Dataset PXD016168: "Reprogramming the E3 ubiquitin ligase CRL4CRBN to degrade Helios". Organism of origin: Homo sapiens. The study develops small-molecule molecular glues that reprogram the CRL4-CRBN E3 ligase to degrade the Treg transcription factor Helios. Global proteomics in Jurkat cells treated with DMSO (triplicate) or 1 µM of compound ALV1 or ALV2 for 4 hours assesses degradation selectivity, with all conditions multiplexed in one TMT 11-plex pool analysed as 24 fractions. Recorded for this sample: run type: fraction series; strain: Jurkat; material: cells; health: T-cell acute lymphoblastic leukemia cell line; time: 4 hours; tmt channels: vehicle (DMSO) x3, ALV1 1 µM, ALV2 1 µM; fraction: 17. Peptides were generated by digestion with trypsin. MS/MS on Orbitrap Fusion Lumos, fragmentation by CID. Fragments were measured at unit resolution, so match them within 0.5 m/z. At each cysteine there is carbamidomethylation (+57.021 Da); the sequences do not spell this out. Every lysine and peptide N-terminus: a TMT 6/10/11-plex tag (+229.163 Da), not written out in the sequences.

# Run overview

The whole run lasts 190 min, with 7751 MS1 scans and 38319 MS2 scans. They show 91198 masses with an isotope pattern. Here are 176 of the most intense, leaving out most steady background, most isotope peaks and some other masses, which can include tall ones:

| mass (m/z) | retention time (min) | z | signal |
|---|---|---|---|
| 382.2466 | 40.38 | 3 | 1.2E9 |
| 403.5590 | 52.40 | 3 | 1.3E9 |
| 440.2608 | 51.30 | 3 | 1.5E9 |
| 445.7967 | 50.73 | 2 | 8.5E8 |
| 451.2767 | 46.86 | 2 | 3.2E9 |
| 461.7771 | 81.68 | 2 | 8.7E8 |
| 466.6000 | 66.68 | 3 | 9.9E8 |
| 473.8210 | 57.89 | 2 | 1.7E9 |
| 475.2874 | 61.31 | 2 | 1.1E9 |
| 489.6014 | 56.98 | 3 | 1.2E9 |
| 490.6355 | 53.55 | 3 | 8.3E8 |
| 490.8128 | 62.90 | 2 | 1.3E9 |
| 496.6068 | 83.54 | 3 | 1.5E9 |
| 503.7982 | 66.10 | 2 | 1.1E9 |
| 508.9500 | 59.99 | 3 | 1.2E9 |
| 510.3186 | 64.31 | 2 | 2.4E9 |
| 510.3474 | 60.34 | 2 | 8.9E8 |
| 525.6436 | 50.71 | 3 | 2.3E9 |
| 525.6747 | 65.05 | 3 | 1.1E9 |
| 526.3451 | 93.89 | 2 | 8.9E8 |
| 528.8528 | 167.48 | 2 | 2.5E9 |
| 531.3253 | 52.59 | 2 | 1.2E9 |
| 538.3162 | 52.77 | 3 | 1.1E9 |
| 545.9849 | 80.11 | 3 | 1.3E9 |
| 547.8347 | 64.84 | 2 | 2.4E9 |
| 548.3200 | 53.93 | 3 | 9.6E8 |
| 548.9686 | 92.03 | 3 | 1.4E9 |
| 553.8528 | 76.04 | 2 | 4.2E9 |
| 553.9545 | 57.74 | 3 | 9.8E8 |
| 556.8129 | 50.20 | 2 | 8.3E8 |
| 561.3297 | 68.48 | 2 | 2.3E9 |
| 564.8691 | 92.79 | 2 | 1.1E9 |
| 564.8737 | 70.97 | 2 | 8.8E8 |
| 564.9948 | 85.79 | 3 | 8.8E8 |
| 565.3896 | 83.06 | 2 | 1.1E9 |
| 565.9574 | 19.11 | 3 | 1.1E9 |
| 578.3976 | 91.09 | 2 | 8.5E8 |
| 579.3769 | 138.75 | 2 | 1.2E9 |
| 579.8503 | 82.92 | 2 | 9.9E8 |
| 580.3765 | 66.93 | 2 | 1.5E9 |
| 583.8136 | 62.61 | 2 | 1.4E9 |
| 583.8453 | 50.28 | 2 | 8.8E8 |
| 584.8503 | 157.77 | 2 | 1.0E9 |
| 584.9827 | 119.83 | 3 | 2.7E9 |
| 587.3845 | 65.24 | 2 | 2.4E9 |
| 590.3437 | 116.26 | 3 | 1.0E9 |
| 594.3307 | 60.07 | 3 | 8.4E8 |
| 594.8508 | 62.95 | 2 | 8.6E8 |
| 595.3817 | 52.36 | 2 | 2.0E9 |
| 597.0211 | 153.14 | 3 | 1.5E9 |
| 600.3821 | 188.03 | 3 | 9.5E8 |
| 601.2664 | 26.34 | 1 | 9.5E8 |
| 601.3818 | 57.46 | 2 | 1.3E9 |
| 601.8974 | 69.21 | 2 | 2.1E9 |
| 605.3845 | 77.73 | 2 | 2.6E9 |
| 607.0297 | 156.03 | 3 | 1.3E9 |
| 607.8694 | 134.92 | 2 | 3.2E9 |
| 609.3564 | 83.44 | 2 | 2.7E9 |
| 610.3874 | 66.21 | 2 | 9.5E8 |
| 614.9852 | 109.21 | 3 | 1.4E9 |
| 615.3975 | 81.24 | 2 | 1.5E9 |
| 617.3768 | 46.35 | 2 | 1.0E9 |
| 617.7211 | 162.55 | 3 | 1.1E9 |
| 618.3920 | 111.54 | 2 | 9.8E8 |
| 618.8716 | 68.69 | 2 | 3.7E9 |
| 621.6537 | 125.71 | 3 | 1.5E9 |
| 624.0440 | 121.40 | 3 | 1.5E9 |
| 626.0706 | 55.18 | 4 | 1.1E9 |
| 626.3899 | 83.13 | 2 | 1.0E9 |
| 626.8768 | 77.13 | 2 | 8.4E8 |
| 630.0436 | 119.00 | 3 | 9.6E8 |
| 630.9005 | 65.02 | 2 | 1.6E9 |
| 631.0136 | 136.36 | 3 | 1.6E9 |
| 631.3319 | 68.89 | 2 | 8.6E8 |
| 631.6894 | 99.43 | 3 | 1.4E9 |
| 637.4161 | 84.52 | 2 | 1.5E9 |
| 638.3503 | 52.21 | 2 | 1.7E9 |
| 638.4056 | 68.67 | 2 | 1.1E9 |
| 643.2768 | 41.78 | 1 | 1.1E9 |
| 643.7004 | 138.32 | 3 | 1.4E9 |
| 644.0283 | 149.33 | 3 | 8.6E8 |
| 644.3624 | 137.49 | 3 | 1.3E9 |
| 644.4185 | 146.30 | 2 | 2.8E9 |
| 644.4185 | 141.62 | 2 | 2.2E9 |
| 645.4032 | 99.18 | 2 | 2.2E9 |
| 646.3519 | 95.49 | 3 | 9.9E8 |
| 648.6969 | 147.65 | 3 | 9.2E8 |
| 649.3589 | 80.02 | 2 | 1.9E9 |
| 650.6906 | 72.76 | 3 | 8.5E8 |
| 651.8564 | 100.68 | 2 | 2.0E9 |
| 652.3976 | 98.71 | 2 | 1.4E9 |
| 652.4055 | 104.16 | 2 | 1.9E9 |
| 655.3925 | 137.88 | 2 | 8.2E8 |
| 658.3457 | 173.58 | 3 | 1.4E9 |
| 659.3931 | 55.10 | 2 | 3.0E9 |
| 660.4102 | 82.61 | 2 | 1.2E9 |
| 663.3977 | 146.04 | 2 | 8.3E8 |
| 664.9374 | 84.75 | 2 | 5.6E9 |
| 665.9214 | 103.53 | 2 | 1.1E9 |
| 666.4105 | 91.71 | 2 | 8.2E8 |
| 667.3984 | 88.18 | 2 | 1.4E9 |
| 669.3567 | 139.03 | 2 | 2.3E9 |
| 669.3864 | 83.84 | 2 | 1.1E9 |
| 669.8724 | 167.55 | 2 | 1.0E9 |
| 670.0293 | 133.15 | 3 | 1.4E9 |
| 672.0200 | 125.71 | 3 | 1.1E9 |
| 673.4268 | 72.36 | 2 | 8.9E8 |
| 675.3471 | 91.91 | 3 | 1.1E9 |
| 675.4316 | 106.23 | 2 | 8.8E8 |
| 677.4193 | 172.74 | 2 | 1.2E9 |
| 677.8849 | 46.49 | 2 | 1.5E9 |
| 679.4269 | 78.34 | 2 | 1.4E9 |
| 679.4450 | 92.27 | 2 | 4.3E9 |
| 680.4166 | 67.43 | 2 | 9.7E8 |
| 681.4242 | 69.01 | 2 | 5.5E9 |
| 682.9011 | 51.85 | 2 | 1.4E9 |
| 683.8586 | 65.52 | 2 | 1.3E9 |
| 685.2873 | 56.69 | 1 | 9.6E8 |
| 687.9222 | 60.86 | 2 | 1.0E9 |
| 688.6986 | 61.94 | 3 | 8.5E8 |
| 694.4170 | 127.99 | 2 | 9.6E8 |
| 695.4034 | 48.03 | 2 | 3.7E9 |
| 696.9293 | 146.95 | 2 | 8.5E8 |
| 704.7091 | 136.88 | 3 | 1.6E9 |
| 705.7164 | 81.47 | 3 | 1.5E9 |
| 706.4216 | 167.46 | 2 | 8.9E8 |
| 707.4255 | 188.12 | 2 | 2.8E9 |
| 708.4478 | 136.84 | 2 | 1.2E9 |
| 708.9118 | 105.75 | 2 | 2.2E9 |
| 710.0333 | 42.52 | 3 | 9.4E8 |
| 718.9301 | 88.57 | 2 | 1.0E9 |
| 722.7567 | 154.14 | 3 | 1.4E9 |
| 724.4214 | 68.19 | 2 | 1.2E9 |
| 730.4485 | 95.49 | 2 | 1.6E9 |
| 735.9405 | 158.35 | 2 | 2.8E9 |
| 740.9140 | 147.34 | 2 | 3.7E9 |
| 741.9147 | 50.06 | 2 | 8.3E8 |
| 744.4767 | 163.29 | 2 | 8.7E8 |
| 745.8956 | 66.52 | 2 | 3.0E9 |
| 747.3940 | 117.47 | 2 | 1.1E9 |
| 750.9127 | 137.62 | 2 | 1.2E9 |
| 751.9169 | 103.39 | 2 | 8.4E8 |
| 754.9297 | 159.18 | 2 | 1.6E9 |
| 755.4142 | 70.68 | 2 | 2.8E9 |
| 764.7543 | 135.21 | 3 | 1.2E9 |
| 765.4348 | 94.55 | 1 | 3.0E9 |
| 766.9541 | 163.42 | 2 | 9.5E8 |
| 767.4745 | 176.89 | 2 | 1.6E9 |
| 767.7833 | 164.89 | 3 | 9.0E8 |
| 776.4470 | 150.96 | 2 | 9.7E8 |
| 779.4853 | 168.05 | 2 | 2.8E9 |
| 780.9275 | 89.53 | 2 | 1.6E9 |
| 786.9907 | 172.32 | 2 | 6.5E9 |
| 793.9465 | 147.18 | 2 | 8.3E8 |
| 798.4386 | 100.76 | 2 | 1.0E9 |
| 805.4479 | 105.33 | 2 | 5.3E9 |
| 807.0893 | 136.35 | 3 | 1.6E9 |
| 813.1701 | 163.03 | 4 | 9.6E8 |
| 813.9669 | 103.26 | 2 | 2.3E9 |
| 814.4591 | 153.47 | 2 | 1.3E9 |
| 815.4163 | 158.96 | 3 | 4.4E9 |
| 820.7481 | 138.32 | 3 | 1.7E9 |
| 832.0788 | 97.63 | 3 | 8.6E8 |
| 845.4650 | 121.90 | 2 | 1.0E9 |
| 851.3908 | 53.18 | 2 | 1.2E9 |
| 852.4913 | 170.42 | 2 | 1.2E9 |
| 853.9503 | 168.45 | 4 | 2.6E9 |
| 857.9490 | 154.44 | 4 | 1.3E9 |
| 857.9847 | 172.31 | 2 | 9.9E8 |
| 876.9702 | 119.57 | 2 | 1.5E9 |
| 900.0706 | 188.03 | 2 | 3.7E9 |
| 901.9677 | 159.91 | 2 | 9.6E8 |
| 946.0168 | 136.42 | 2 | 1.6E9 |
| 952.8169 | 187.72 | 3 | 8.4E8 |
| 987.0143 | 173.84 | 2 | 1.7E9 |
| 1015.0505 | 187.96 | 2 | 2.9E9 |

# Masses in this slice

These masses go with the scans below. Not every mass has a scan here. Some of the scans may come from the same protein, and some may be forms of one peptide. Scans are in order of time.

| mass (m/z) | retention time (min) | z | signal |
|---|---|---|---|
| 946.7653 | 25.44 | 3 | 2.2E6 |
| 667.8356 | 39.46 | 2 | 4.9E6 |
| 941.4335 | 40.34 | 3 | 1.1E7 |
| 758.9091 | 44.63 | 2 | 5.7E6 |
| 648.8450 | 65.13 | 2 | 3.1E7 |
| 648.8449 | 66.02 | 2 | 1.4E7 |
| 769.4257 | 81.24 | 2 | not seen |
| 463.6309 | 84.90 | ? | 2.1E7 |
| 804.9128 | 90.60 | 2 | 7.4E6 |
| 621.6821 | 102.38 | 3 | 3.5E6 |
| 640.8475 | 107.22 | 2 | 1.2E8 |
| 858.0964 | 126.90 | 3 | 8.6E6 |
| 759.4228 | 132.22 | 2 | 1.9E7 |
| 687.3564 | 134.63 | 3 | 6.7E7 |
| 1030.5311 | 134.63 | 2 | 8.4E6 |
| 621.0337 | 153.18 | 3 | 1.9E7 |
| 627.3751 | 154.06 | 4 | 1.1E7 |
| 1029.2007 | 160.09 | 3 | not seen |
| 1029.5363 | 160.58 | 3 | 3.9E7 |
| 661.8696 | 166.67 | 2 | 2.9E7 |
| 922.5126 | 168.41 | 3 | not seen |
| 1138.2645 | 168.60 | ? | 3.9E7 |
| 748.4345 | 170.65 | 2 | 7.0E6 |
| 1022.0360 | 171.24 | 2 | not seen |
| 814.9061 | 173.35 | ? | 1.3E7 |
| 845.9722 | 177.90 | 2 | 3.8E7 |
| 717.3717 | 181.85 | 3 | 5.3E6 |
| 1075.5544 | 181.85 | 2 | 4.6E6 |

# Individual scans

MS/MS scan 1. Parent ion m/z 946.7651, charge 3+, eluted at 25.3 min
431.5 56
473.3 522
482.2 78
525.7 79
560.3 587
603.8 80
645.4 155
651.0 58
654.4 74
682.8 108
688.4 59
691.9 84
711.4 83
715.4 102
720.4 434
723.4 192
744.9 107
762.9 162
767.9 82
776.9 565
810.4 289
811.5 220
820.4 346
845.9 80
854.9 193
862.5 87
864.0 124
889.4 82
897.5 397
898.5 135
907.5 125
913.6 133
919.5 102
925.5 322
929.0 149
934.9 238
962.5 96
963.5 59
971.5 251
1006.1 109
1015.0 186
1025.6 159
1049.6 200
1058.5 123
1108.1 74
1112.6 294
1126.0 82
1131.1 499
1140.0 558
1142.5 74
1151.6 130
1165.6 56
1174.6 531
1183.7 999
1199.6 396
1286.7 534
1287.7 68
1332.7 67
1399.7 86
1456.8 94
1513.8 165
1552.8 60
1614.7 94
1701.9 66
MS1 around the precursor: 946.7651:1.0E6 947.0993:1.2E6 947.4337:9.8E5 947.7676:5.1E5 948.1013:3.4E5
Proposed peptide: SNM(+15.99)HFTSSSTGGLSSSQSSYSPSNR
Est. probability: 99%
Peak annotations:
* 473.3 = y4
* 560.3 = y5
* 723.4 = y6
* 810.4 = y7
* 897.5 = y8
* 1025.6 = y9
* 1112.6 = y10
* 1199.6 = y11
* 1286.7 = y12
* 1399.7 = y13
* 1456.8 = y14
* 1513.8 = y15
* 1614.7 = y16
* 1701.9 = y17
* 1131.1 = y22^2
* 431.5 = b2
* 715.4 = b4
* 862.5 = b5
* 482.2 = b6^2
* 525.7 = b7^2
* 720.4 = b12^2
* 1552.8 = b13
* 776.9 = b13^2
* 820.4 = b14^2
* 864.0 = b15^2
* 907.5 = b16^2
* 971.5 = b17^2
* 1015.0 = b18^2
* 1058.5 = b19^2
* 1140.0 = b20^2
* 1183.7 = b21^2
* 1332.7 = b24^2
* 711.4 = b12-H2O^2
* 767.9 = b13-H2O^2
* 854.9 = b15-H2O^2
* 962.5 = b17-H2O^2
* 1006.1 = b18-H2O^2
* 1049.6 = b19-H2O^2
* 1174.6 = b21-H2O^2
* 898.5 = y8 M+1
* 1287.7 = y12 M+1

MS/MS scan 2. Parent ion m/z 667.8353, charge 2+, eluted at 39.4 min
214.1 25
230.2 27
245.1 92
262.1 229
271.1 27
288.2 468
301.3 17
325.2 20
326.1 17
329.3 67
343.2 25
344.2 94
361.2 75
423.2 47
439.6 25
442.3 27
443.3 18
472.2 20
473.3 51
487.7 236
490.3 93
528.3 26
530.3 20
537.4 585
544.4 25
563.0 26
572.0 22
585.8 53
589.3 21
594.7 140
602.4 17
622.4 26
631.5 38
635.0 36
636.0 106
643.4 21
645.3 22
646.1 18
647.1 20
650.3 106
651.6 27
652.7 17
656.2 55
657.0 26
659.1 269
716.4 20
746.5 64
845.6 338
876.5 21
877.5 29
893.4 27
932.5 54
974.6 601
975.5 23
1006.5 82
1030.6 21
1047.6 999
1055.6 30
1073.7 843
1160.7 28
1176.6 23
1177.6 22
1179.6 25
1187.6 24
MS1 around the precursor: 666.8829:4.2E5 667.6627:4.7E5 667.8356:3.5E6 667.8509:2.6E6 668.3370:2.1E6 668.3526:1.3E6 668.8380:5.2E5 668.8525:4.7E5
Proposed peptide: VGGTSDVEVNE
Est. probability: 99%
Peak annotations:
* 262.1 = y2
* 361.2 = y3
* 490.3 = y4
* 589.3 = y5
* 1006.5 = y10
* 329.3 = b1
* 544.4 = b4
* 631.5 = b5
* 746.5 = b6
* 845.6 = b7
* 974.6 = b8
* 1073.7 = b9
* 1187.6 = b10
* 245.1 = y2-NH3
* 343.2 = y3-H2O
* 344.2 = y3-NH3
* 472.2 = y4-H2O
* 473.3 = y4-NH3
* 932.5 = y9-NH3
* 1055.6 = b9-H2O
* 301.3 = a1
* 659.1 = parent-H2O^2
* 975.5 = b8 M+1

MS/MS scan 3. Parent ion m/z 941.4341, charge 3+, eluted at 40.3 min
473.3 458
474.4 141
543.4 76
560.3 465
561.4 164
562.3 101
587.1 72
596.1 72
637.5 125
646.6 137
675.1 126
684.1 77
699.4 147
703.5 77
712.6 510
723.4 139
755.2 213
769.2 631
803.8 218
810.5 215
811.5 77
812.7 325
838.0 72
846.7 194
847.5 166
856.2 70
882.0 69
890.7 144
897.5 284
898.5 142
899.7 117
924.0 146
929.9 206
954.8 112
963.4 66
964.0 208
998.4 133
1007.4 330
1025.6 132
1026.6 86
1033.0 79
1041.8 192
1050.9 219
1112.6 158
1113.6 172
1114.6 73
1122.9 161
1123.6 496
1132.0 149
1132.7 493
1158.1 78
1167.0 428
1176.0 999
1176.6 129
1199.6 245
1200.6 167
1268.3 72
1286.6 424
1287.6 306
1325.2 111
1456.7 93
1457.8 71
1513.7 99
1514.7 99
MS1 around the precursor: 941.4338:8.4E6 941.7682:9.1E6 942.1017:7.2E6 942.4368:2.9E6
Relative to scan 1, this peptide measures about 15.99 Da lighter. The peaks in common include scan 1's y7, y8, y9, y10, y11, y12, y14 and y15. Shifted by that mass, divided by the ion's charge: scan 1's b4 to 699.4, b12^2 to 712.6, b13^2 to 769.2, b14^2 to 812.7, b15^2 to 856.2.
Proposed peptide: SNMHFTSSSTGGLSSSQSSYSPSNR
Est. probability: 99%
Peak annotations:
* 473.3 = y4
* 560.3 = y5
* 723.4 = y6
* 810.5 = y7
* 897.5 = y8
* 1025.6 = y9
* 1112.6 = y10
* 1199.6 = y11
* 1286.6 = y12
* 1456.7 = y14
* 1513.7 = y15
* 699.4 = b4
* 684.1 = b11^2
* 712.6 = b12^2
* 769.2 = b13^2
* 812.7 = b14^2
* 856.2 = b15^2
* 963.4 = b17^2
* 1007.4 = b18^2
* 1050.9 = b19^2
* 1132.0 = b20^2
* 1176.0 = b21^2
* 543.4 = y5-NH3
* 703.5 = b12-H2O^2
* 890.7 = b16-H2O^2
* 811.5 = y7 M+1
* 898.5 = y8 M+1
* 1026.6 = y9 M+1
* 1200.6 = y11 M+1
* 1287.6 = y12 M+1
* 1457.8 = y14 M+1
* 1514.7 = y15 M+1

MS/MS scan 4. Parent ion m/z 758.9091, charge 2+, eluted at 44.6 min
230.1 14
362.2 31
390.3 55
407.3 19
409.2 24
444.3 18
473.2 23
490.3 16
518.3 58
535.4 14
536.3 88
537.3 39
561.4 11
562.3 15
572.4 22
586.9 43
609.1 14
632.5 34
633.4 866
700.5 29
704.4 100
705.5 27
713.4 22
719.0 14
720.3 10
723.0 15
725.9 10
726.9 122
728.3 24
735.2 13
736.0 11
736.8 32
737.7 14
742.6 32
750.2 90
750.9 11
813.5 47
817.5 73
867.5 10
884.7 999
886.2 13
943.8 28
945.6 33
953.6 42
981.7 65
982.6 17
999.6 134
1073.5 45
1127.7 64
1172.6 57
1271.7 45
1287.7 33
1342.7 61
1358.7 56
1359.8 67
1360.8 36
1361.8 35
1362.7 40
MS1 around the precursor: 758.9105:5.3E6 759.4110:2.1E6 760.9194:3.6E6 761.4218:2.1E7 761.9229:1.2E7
Proposed peptide: CQN(+0.98)ALQQVVAR
Est. probability: 99%
Peak annotations:
* 444.3 = y4
* 572.4 = y5
* 700.5 = y6
* 813.5 = y7
* 884.7 = y8
* 999.6 = y9
* 1127.7 = y10
* 390.3 = b1
* 518.3 = b2
* 633.4 = b3
* 704.4 = b4
* 817.5 = b5
* 945.6 = b6
* 1073.5 = b7
* 1172.6 = b8
* 1271.7 = b9
* 1342.7 = b10
* 981.7 = y9-H2O
* 362.2 = a1
* 490.3 = a2
* 750.2 = parent-H2O^2
* 705.5 = b4 M+1

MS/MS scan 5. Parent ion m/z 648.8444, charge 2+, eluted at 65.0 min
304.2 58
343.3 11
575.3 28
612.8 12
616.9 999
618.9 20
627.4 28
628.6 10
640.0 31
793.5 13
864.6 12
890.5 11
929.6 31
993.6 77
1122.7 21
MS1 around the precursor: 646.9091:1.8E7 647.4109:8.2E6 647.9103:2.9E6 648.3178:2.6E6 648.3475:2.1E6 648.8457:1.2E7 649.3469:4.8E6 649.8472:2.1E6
Proposed peptide: LM(+15.99)GFVAEER
Est. probability: 90%
Peak annotations:
* 304.2 = y2
* 343.3 = b1
* 793.5 = b5
* 864.6 = b6
* 993.6 = b7
* 1122.7 = b8
* 640.0 = parent-H2O^2

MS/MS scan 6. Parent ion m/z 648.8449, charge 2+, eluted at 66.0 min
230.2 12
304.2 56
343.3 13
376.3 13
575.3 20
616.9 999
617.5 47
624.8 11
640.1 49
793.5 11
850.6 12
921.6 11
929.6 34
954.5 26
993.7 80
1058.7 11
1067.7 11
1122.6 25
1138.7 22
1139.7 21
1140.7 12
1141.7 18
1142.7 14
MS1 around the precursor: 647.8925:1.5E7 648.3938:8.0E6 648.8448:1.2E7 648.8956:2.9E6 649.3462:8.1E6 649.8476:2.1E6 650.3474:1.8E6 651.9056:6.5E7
Same precursor as scan 5. Recurring here: scan 5's b5, b7, b8 and y2.
Proposed peptide: LM(+15.99)GFVAEER
Est. probability: 90%
Peak annotations:
* 304.2 = y2
* 954.5 = y8
* 793.5 = b5
* 993.7 = b7
* 1122.6 = b8
* 640.1 = parent-H2O^2

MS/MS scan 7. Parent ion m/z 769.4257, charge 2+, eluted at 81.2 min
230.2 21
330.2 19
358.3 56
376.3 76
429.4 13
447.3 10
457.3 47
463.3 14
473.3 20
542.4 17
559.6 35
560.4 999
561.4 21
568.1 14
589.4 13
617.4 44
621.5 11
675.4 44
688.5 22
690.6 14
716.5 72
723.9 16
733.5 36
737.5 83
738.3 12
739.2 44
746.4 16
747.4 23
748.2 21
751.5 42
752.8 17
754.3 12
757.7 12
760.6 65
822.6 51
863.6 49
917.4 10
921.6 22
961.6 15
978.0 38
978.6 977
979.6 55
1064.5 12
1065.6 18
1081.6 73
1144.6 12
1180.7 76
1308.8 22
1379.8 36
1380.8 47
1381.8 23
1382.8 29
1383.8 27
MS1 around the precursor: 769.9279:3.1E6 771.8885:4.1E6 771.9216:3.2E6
Proposed peptide: QVCVFDPSK
Est. probability: 99%
Peak annotations:
* 376.3 = y1
* 463.3 = y2
* 560.4 = y3
* 675.4 = y4
* 822.6 = y5
* 921.6 = y6
* 1081.6 = y7
* 1180.7 = y8
* 358.3 = b1
* 457.3 = b2
* 617.4 = b3
* 716.5 = b4
* 863.6 = b5
* 978.6 = b6
* 961.6 = b6-NH3
* 1144.6 = b8-H2O
* 429.4 = a2
* 589.4 = a3
* 688.5 = a4
* 760.6 = parent-H2O^2
* 561.4 = y3 M+1
* 979.6 = b6 M+1

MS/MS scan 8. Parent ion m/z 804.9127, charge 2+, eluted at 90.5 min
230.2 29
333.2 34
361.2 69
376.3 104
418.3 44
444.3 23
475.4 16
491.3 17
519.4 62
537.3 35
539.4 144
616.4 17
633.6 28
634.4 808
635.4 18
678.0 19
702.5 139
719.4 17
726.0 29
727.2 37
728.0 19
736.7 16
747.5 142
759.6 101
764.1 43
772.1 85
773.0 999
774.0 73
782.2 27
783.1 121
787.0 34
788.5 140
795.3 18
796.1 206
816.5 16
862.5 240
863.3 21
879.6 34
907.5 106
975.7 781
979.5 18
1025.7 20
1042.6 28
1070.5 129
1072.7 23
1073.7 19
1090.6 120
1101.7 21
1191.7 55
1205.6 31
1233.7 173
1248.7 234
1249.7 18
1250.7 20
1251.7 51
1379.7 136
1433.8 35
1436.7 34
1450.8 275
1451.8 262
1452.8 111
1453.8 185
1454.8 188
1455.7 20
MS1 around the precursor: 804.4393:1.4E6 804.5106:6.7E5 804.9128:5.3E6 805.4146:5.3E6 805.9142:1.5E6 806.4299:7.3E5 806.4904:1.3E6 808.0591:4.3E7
Proposed peptide: MGTDICYYK
Est. probability: 99%
Peak annotations:
* 376.3 = y1
* 539.4 = y2
* 702.5 = y3
* 862.5 = y4
* 975.7 = y5
* 1090.6 = y6
* 1191.7 = y7
* 1248.7 = y8
* 361.2 = b1
* 418.3 = b2
* 519.4 = b3
* 634.4 = b4
* 747.5 = b5
* 907.5 = b6
* 1070.5 = b7
* 1233.7 = b8
* 1072.7 = y6-H2O
* 616.4 = b4-H2O
* 333.2 = a1
* 491.3 = a3
* 879.6 = a6
* 1042.6 = a7
* 1205.6 = a8
* 796.1 = parent-H2O^2
* 635.4 = b4 M+1
* 1073.7 = y6-H2O M+1
* 1249.7 = y8 M+1

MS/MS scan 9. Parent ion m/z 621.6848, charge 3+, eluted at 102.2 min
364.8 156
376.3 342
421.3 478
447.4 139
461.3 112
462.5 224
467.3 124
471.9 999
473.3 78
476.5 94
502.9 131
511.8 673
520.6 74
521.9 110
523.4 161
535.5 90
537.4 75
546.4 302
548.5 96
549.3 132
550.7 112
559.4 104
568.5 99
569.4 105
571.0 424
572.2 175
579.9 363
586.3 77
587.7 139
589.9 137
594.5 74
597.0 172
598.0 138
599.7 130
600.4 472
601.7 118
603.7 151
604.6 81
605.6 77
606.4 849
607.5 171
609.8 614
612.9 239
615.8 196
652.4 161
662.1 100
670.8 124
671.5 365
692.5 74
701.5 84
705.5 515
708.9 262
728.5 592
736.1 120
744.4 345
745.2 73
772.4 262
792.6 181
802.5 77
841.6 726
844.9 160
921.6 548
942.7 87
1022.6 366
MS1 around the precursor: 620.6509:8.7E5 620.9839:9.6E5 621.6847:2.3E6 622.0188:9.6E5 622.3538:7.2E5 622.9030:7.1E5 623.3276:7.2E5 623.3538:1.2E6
Proposed peptide: GALTVGITN(+0.98)TVGSSISR
Est. probability: 95%
Peak annotations:
* 549.3 = y5
* 606.4 = y6
* 705.5 = y7
* 921.6 = y9
* 461.3 = y9^2
* 1022.6 = y10
* 511.8 = y10^2
* 568.5 = y11^2
* 597.0 = y12^2
* 671.5 = b5
* 728.5 = b6
* 841.6 = b7
* 942.7 = b8
* 471.9 = b8^2
* 579.9 = b10^2
* 701.5 = b13^2
* 520.6 = b9-H2O^2
* 571.0 = b10-H2O^2
* 692.5 = b13-H2O^2
* 736.1 = b14-H2O^2
* 792.6 = b15-H2O^2
* 615.8 = parent-H2O^3
* 607.5 = y6 M+1

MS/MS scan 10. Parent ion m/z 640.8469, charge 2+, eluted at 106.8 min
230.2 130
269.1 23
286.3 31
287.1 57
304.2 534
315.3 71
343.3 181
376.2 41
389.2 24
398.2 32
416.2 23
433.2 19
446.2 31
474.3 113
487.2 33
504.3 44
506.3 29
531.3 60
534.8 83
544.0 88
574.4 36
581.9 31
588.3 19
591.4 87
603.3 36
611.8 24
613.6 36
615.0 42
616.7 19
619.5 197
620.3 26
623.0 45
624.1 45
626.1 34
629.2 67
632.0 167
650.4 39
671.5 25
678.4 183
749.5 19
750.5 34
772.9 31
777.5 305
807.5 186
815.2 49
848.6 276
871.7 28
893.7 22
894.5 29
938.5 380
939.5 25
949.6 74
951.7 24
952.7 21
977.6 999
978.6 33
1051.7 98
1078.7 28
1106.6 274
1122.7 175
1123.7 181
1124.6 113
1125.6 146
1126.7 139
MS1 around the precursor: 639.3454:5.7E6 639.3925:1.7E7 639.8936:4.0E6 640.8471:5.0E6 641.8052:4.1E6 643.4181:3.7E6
Against scan 5, the neutral mass is about 15.99 Da lighter. Shared peaks include that scan's b1 and y2. Shifted by that mass: that scan's b5 to 777.5, b6 to 848.6, b7 to 977.6, b8 to 1106.6.
Proposed peptide: LMGFVAEER
Est. probability: 99%
Peak annotations:
* 304.2 = y2
* 433.2 = y3
* 504.3 = y4
* 750.5 = y6
* 807.5 = y7
* 938.5 = y8
* 343.3 = b1
* 474.3 = b2
* 531.3 = b3
* 678.4 = b4
* 777.5 = b5
* 848.6 = b6
* 977.6 = b7
* 1106.6 = b8
* 286.3 = y2-H2O
* 287.1 = y2-NH3
* 416.2 = y3-NH3
* 487.2 = y4-NH3
* 315.3 = a1
* 749.5 = a5
* 949.6 = a7
* 632.0 = parent-H2O^2
* 939.5 = y8 M+1
* 978.6 = b7 M+1

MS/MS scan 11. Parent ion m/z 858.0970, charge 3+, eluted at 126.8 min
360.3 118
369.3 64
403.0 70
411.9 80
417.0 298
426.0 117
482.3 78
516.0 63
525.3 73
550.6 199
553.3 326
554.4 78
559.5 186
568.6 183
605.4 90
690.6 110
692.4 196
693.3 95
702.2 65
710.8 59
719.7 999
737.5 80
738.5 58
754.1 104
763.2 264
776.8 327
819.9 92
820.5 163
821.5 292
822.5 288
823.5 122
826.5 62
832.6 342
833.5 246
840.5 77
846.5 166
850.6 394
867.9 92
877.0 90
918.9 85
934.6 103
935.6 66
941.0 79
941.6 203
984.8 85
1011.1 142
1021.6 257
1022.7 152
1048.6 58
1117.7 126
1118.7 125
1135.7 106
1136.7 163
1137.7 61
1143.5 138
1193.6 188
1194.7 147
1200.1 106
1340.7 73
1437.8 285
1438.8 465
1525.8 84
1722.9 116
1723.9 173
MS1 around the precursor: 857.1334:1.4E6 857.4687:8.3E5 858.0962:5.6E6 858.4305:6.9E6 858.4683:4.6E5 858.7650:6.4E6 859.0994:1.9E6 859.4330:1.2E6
Proposed peptide: DHAPSIPTSPFGDSLESSTELR
Est. probability: 99%
Peak annotations:
* 605.4 = y5
* 692.4 = y6
* 821.5 = y7
* 934.6 = y8
* 1021.6 = y9
* 1136.7 = y10
* 1193.6 = y11
* 1340.7 = y12
* 1437.8 = y13
* 719.7 = y13^2
* 763.2 = y14^2
* 1722.9 = y16
* 918.9 = y17^2
* 482.3 = b2
* 553.3 = b3
* 737.5 = b5
* 369.3 = b5^2
* 850.6 = b6
* 426.0 = b6^2
* 1048.6 = b8
* 1135.7 = b9
* 568.6 = b9^2
* 690.6 = b11^2
* 776.8 = b13^2
* 819.9 = b14^2
* 941.0 = b16^2
* 984.8 = b17^2
* 1143.5 = b20^2
* 754.1 = y14-H2O^2
* 832.6 = b6-H2O
* 1117.7 = b9-H2O
* 525.3 = a3
* 554.4 = b3 M+1
* 693.3 = y6 M+1
* 935.6 = y8 M+1
* 1022.7 = y9 M+1
* 1137.7 = y10 M+1
* 1194.7 = y11 M+1

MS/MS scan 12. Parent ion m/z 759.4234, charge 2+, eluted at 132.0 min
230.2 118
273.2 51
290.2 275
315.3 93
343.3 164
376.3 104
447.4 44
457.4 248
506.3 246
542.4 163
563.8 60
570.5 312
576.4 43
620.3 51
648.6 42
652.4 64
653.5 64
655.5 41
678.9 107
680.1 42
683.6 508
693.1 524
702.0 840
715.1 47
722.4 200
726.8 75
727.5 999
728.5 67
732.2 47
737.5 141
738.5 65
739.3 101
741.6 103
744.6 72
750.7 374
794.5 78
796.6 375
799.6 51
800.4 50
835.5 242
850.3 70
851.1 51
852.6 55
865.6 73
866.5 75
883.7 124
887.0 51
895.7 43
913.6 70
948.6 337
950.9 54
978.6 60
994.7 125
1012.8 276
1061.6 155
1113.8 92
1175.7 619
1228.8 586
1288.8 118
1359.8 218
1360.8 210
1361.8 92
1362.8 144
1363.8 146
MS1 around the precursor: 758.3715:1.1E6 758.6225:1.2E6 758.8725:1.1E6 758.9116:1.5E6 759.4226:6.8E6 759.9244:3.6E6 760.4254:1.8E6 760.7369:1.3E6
Proposed peptide: INIILSETDRD
Est. probability: 99%
Peak annotations:
* 290.2 = y2
* 506.3 = y4
* 722.4 = y6
* 835.5 = y7
* 948.6 = y8
* 1061.6 = y9
* 1175.7 = y10
* 343.3 = b1
* 457.4 = b2
* 570.5 = b3
* 683.6 = b4
* 796.6 = b5
* 883.7 = b6
* 1012.8 = b7
* 1113.8 = b8
* 1228.8 = b9
* 693.1 = b10^2
* 273.2 = y2-NH3
* 865.6 = b6-H2O
* 994.7 = b7-H2O
* 315.3 = a1
* 542.4 = a3
* 655.5 = a4
* 750.7 = parent-H2O^2

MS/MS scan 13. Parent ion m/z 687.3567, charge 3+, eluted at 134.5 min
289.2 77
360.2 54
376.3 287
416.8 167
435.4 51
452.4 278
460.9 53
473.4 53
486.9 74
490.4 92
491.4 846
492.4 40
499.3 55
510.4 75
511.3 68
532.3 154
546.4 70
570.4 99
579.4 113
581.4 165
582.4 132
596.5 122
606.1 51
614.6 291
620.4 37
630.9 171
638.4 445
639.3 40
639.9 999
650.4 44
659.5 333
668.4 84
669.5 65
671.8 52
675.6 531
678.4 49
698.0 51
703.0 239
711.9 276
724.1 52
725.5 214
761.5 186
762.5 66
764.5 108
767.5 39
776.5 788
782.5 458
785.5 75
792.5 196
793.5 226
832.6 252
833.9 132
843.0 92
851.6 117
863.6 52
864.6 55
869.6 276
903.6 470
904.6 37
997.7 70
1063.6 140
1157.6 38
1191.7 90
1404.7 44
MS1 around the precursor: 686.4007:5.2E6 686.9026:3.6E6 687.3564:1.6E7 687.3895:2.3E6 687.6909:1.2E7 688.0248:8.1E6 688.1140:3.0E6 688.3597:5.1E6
Proposed peptide: IDGVFAACQSGSFDK
Est. probability: 99%
Peak annotations:
* 376.3 = y1
* 491.4 = y2
* 638.4 = y3
* 725.5 = y4
* 782.5 = y5
* 869.6 = y6
* 435.4 = y6^2
* 997.7 = y7
* 499.3 = y7^2
* 1157.6 = y8
* 579.4 = y8^2
* 650.4 = y10^2
* 724.1 = y11^2
* 761.5 = b5
* 832.6 = b6
* 416.8 = b6^2
* 903.6 = b7
* 452.4 = b7^2
* 1063.6 = b8
* 532.3 = b8^2
* 1191.7 = b9
* 639.9 = b10^2
* 668.4 = b11^2
* 711.9 = b12^2
* 785.5 = b13^2
* 843.0 = b14^2
* 473.4 = y2-H2O
* 620.4 = y3-H2O
* 490.4 = y7-H2O^2
* 570.4 = y8-H2O^2
* 630.9 = b10-H2O^2
* 659.5 = b11-H2O^2
* 1404.7 = b12-H2O
* 703.0 = b12-H2O^2
* 776.5 = b13-H2O^2
* 833.9 = b14-H2O^2
* 596.5 = b4-H2O or b9^2
* 764.5 = y5-H2O or y12-H2O^2
* 492.4 = y2 M+1
* 639.3 = y3 M+1
* 762.5 = b5 M+1
* 904.6 = b7 M+1

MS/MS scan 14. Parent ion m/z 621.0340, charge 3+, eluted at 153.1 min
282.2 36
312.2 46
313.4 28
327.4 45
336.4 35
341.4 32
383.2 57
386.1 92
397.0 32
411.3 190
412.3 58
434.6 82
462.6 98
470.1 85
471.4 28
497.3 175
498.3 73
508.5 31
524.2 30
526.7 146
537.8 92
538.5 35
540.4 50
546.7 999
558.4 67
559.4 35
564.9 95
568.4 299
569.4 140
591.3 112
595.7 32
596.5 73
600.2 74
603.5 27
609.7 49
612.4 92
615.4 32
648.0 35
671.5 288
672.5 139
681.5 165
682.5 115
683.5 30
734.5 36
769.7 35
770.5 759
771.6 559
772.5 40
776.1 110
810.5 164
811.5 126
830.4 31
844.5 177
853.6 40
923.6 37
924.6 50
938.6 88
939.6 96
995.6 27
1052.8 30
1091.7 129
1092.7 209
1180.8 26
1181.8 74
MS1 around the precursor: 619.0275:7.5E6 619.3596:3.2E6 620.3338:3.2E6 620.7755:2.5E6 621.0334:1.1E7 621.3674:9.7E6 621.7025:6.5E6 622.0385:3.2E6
Proposed peptide: IQSIVPALEIANAHR
Est. probability: 99%
Peak annotations:
* 312.2 = y2
* 383.2 = y3
* 497.3 = y4
* 568.4 = y5
* 681.5 = y6
* 341.4 = y6^2
* 810.5 = y7
* 923.6 = y8
* 462.6 = y8^2
* 1091.7 = y10
* 546.7 = y10^2
* 471.4 = b2
* 558.4 = b3
* 671.5 = b4
* 770.5 = b5
* 386.1 = b5^2
* 434.6 = b6^2
* 938.6 = b7
* 470.1 = b7^2
* 526.7 = b8^2
* 1180.8 = b9
* 591.3 = b9^2
* 540.4 = b3-H2O
* 498.3 = y4 M+1
* 569.4 = y5 M+1
* 672.5 = b4 M+1

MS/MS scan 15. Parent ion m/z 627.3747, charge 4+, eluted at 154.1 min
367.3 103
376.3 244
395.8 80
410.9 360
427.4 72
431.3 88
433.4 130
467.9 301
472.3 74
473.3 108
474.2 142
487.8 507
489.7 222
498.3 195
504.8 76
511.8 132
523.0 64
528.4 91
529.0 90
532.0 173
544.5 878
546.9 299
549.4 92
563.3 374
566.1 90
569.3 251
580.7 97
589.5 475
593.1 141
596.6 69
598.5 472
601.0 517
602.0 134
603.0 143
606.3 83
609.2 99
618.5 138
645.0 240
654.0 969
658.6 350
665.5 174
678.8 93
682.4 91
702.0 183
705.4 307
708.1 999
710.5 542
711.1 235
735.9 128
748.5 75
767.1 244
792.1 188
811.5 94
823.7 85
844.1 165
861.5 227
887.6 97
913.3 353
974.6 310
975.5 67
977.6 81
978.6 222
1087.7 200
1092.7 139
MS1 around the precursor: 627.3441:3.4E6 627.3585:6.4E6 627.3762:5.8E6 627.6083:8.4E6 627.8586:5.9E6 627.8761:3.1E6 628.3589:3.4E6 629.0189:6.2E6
Proposed peptide: KISSIQSIVPALEIAN(+0.98)AHR
Est. probability: 80%
Lower-ranked matches: KISSIQSIVPALEIANAHR(+0.98) (confidence 5%)
Peak annotations, assuming the first:
* 498.3 = y4
* 569.3 = y5
* 682.4 = y6
* 811.5 = y7
* 1092.7 = y10
* 546.9 = y10^2
* 596.6 = y11^2
* 658.6 = b8^2
* 708.1 = b9^2
* 792.1 = b11^2
* 913.3 = b13^2

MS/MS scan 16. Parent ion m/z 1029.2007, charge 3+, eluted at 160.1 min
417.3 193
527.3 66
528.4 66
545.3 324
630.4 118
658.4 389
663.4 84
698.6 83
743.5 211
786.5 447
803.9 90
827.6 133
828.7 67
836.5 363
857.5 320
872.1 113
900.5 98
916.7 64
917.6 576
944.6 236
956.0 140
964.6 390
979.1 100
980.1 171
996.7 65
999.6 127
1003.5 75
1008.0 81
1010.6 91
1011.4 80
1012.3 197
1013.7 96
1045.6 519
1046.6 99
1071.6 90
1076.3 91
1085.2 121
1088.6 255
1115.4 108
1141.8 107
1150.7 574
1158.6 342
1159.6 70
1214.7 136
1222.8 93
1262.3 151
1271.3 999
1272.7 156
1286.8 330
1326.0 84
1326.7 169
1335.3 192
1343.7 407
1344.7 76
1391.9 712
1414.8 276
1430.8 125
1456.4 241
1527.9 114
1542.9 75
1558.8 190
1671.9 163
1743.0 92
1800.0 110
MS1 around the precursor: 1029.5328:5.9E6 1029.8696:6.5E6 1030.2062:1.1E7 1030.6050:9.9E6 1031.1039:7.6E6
Proposed peptide: SAGGQLNSSGPSASQLQQLQMQLQLER
Est. probability: 99%
Peak annotations:
* 417.3 = y3
* 545.3 = y4
* 658.4 = y5
* 786.5 = y6
* 917.6 = y7
* 1045.6 = y8
* 1158.6 = y9
* 1286.8 = y10
* 1414.8 = y11
* 1527.9 = y12
* 1743.0 = y14
* 872.1 = y14^2
* 999.6 = y17^2
* 1115.4 = y20^2
* 630.4 = b5
* 743.5 = b6
* 857.5 = b7
* 944.6 = b8
* 1088.6 = b10
* 1272.7 = b12
* 1343.7 = b13
* 1430.8 = b14
* 1558.8 = b15
* 1671.9 = b16
* 836.5 = b16^2
* 1800.0 = b17
* 964.6 = b18^2
* 1085.2 = b20^2
* 1150.7 = b21^2
* 1214.7 = b22^2
* 1271.3 = b23^2
* 1335.3 = b24^2
* 1391.9 = b25^2
* 1456.4 = b26^2
* 527.3 = y4-H2O
* 1013.7 = b9-H2O
* 663.4 = b13-H2O^2
* 827.6 = b16-H2O^2
* 1012.3 = b19-H2O^2
* 1076.3 = b20-H2O^2
* 1262.3 = b23-H2O^2
* 916.7 = a8
* 1003.5 = a9
* 900.5 = b17^2 or y7-NH3
* 1071.6 = y19^2 or b10-NH3
* 1046.6 = y8 M+1
* 1159.6 = y9 M+1
* 1344.7 = b13 M+1

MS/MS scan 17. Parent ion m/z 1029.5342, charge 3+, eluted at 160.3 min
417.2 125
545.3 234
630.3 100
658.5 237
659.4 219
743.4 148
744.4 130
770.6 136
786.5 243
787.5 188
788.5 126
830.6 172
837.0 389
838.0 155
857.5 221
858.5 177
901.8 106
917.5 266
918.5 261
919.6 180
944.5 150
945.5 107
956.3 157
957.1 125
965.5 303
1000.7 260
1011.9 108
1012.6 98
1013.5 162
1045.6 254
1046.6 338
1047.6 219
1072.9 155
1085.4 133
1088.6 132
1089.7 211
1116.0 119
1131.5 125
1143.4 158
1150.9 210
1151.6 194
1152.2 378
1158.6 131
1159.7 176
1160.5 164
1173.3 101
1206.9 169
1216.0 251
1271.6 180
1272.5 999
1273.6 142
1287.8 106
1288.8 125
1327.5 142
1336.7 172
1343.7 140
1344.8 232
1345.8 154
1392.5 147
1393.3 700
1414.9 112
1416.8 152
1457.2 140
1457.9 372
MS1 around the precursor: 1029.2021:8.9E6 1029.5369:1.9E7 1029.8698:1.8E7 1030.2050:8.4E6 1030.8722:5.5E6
Proposed peptide: SAGGQLN(+0.98)SSGPSASQLQQLQMQLQLER
Est. probability: 45%
Lower-ranked matches: SAGGQLNSSGPSASQ(+0.98)LQQLQMQLQLER (confidence 20%); SAGGQLNSSGPSASQLQQLQMQLQLER selected as M+1 (confidence 10%); SAGGQLNSSGPSASQLQQ(+0.98)LQMQLQLER (confidence 5%)
Peak annotations, assuming the first:
* 417.2 = y3
* 545.3 = y4
* 658.5 = y5
* 786.5 = y6
* 917.5 = y7
* 1045.6 = y8
* 1158.6 = y9
* 1414.9 = y11
* 630.3 = b5
* 743.4 = b6
* 1089.7 = b10
* 1344.8 = b13
* 837.0 = b16^2
* 1271.6 = b23^2
* 1392.5 = b25^2
* 1457.2 = b26^2
* 1345.8 = b13 M+1

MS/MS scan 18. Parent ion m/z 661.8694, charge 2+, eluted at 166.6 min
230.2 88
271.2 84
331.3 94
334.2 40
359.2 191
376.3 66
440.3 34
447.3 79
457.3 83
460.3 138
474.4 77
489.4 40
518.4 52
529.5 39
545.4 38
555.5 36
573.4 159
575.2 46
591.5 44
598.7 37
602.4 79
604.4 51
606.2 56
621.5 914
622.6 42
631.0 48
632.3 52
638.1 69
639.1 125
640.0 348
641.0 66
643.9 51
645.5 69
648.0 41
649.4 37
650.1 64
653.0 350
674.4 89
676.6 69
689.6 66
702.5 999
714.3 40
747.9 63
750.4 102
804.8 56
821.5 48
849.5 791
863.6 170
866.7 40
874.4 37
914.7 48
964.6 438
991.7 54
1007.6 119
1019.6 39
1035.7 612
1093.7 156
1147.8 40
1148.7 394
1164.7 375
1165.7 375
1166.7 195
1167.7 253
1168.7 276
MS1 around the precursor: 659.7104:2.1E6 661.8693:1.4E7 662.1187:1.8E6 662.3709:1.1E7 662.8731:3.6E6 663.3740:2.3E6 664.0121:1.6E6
Proposed peptide: ETLEFWLR
Est. probability: 99%
Peak annotations:
* 474.4 = y3
* 621.5 = y4
* 750.4 = y5
* 863.6 = y6
* 964.6 = y7
* 359.2 = b1
* 460.3 = b2
* 573.4 = b3
* 702.5 = b4
* 849.5 = b5
* 1035.7 = b6
* 1148.7 = b7
* 271.2 = y2-NH3
* 457.3 = y3-NH3
* 604.4 = y4-NH3
* 555.5 = b3-H2O
* 331.3 = a1
* 545.4 = a3
* 674.4 = a4
* 821.5 = a5
* 1007.6 = a6
* 653.0 = parent-H2O^2
* 622.6 = y4 M+1

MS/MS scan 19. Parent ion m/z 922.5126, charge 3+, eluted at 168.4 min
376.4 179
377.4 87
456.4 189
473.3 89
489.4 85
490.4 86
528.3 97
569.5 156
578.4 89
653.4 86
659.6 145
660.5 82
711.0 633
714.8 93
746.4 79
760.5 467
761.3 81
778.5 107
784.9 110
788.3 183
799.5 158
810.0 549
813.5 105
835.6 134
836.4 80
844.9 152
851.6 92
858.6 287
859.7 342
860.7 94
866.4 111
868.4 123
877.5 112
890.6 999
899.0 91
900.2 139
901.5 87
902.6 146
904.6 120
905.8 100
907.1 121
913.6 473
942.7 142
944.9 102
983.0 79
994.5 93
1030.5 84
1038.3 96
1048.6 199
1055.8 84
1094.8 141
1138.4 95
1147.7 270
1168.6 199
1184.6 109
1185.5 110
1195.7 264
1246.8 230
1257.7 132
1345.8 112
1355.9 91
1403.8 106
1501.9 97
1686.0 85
Proposed peptide: AATQLVNQLHDVVVENNLSDK
Est. probability: 99%
Peak annotations:
* 376.4 = y1
* 578.4 = y3
* 1048.6 = y7
* 1147.7 = y8
* 1246.8 = y9
* 1345.8 = y10
* 799.5 = y12^2
* 473.3 = b3
* 813.5 = b6
* 1168.6 = b9
* 653.4 = b10^2
* 711.0 = b11^2
* 760.5 = b12^2
* 810.0 = b13^2
* 859.7 = b14^2
* 1038.3 = b17^2
* 1094.8 = b18^2
* 1195.7 = b20^2
* 901.5 = y6-H2O
* 1403.8 = b11-NH3
* 1501.9 = b12-H2O
* 1138.4 = b19^2 or y18-H2O^2

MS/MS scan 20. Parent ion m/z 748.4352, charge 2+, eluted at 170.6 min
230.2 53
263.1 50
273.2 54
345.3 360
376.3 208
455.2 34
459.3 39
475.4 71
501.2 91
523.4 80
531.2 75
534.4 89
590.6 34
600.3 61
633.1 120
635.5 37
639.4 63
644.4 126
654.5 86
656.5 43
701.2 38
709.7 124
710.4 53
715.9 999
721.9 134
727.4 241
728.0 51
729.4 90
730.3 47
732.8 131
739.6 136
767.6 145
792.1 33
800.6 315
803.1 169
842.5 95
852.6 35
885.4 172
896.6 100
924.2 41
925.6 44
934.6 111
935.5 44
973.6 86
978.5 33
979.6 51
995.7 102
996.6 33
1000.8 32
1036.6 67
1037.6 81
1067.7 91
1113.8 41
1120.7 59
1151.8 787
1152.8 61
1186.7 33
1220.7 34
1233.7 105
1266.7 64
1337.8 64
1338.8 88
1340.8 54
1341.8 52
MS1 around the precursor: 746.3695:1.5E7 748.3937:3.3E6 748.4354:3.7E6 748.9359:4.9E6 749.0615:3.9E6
Proposed peptide: N(+0.98)GVVELMFK
Est. probability: 99%
Peak annotations:
* 376.3 = y1
* 523.4 = y2
* 654.5 = y3
* 767.6 = y4
* 896.6 = y5
* 995.7 = y6
* 1151.8 = y8
* 345.3 = b1
* 501.2 = b3
* 600.3 = b4
* 729.4 = b5
* 842.5 = b6
* 973.6 = b7
* 1120.7 = b8
* 978.5 = y6-NH3
* 739.6 = parent-H2O^2
* 730.3 = b5 M+1
* 996.6 = y6 M+1
* 1152.8 = y8 M+1

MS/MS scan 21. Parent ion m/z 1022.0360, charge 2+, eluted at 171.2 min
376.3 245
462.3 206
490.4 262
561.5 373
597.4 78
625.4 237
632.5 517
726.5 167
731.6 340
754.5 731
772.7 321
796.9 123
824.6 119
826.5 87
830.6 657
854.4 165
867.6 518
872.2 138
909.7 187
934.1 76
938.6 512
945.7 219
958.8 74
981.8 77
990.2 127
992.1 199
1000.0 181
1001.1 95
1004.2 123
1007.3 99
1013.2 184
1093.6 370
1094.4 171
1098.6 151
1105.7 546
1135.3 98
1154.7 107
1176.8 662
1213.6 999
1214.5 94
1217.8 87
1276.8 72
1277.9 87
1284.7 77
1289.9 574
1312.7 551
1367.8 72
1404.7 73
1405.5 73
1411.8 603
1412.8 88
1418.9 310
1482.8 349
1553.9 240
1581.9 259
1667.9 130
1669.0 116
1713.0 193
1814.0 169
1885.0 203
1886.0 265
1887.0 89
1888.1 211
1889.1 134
Proposed peptide: TMYELACDVVAANK
Est. probability: 99%
Peak annotations:
* 376.3 = y1
* 490.4 = y2
* 561.5 = y3
* 632.5 = y4
* 731.6 = y5
* 830.6 = y6
* 945.7 = y7
* 1105.7 = y8
* 1176.8 = y9
* 1289.9 = y10
* 1418.9 = y11
* 1581.9 = y12
* 1713.0 = y13
* 462.3 = b2
* 625.4 = b3
* 754.5 = b4
* 867.6 = b5
* 938.6 = b6
* 1098.6 = b7
* 1213.6 = b8
* 1312.7 = b9
* 1411.8 = b10
* 1482.8 = b11
* 1553.9 = b12
* 1667.9 = b13
* 597.4 = a3
* 726.5 = a4
* 1284.7 = a9
* 1013.2 = parent-H2O^2
* 1214.5 = b8 M+1
* 1412.8 = b10 M+1
* 1669.0 = b13 M+1

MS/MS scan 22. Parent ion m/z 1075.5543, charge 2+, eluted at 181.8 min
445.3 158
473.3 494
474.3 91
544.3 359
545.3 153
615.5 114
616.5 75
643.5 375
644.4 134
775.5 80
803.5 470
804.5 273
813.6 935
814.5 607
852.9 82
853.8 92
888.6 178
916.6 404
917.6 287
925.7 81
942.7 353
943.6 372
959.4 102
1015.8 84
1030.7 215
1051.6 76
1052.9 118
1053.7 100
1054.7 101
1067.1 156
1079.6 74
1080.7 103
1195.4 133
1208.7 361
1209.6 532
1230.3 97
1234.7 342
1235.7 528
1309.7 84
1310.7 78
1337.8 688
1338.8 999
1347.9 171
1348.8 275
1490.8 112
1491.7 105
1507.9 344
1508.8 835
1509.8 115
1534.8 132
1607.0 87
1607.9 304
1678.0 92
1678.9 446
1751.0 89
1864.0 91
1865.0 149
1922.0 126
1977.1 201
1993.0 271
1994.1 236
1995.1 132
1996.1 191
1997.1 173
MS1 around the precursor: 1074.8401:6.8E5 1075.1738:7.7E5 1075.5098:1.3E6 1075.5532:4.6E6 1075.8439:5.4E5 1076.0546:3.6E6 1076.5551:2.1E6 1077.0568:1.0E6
Proposed peptide: GGEAVCLYEEPVSELLR
Est. probability: 99%
Peak annotations:
* 813.6 = y7
* 942.7 = y8
* 1234.7 = y10
* 1347.9 = y11
* 1507.9 = y12
* 1607.0 = y13
* 1678.0 = y14
* 1864.0 = y16
* 473.3 = b3
* 544.3 = b4
* 643.5 = b5
* 803.5 = b6
* 916.6 = b7
* 1079.6 = b8
* 1208.7 = b9
* 1337.8 = b10
* 1490.8 = y12-NH3
* 445.3 = a3
* 615.5 = a5
* 775.5 = a6
* 888.6 = a7
* 1051.6 = a8
* 1309.7 = a10
* 474.3 = b3 M+1
* 545.3 = b4 M+1
* 644.4 = b5 M+1
* 804.5 = b6 M+1
* 814.5 = y7 M+1
* 917.6 = b7 M+1
* 1491.7 = y12-NH3 M+1

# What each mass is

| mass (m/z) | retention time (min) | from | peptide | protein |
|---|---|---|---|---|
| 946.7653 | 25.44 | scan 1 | SNM(+15.99)HFTSSSTGGLSSSQSSYSPSNR | KCMF1 |
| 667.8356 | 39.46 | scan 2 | VGGTSDVEVNE | HSPD1 |
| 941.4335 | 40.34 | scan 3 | SNMHFTSSSTGGLSSSQSSYSPSNR | KCMF1 |
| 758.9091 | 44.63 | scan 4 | CQN(+0.98)ALQQVVAR | GFPT1 |
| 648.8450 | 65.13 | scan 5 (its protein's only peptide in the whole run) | LM(+15.99)GFVAEER | UNG (rests on one peptide) |
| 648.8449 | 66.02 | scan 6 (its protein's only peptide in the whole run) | LM(+15.99)GFVAEER | UNG (rests on one peptide) |
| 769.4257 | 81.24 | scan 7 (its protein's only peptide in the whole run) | QVCVFDPSK | KLHL15 (rests on one peptide) |
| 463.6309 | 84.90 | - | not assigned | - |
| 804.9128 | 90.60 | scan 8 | MGTDICYYK | AGTPBP1 |
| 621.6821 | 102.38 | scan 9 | GALTVGITN(+0.98)TVGSSISR | GFPT1 |
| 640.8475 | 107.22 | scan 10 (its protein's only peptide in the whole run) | LMGFVAEER | UNG (rests on one peptide) |
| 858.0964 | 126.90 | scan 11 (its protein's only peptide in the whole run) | DHAPSIPTSPFGDSLESSTELR | MTCL1 (rests on one peptide) |
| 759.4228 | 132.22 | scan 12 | INIILSETDRD | NIF3L1 |
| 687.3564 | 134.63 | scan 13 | IDGVFAACQSGSFDK | RFC4 |
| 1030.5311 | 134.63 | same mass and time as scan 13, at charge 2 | IDGVFAACQSGSFDK | RFC4 |
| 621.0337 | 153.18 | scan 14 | IQSIVPALEIANAHR | HSPD1 |
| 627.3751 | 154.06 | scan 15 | KISSIQSIVPALEIAN(+0.98)AHR (site uncertain) | HSPD1 |
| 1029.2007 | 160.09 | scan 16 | SAGGQLNSSGPSASQLQQLQMQLQLER | KCMF1 |
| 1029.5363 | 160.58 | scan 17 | SAGGQLN(+0.98)SSGPSASQLQQLQMQLQLER (modification uncertain) | KCMF1 |
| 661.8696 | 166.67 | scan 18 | ETLEFWLR | PRMT9 |
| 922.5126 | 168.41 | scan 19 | AATQLVNQLHDVVVENNLSDK | RFC4 |
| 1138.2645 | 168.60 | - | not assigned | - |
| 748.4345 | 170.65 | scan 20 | N(+0.98)GVVELMFK | AGTPBP1 |
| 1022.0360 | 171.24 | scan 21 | TMYELACDVVAANK | PRMT9 |
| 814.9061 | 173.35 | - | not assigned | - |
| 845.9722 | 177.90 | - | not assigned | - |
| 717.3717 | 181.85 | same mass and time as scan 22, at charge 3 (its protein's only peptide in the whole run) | GGEAVCLYEEPVSELLR | MANBA (rests on one peptide) |
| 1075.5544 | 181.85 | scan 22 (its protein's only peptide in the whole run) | GGEAVCLYEEPVSELLR | MANBA (rests on one peptide) |

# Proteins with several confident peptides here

- Scans 1, 3, 16 and 17: 2 peptides of E3 ubiquitin-protein ligase KCMF1 (KCMF1, Q9P0J7). These scans cover residues 169-193 and 212-238 of its 381 residues.
- Scans 2, 14 and 15: 3 peptides of 60 kDa heat shock protein, mitochondrial (HSPD1, P10809). These scans cover residues 250-268 and 406-416 of its 573 residues.
- Scans 4 and 9: 2 peptides of Glutamine--fructose-6-phosphate aminotransferase [isomerizing] 1 (GFPT1, Q06210). These scans cover residues 458-474 and 620-630 of its 699 residues.
- Scans 8 and 20: 2 peptides of Cytosolic carboxypeptidase 1 (AGTPBP1, Q9UPW5). These scans cover residues 199-207 and 800-808 of its 1226 residues.
- Scans 13 and 19: 2 peptides of Replication factor C subunit 4 (RFC4, P35249). These scans cover residues 274-288 and 302-322 of its 363 residues.
- Scans 18 and 21: 2 peptides of Protein arginine N-methyltransferase 9 (PRMT9, Q6P2P2). These scans cover residues 211-224 and 631-638 of its 845 residues.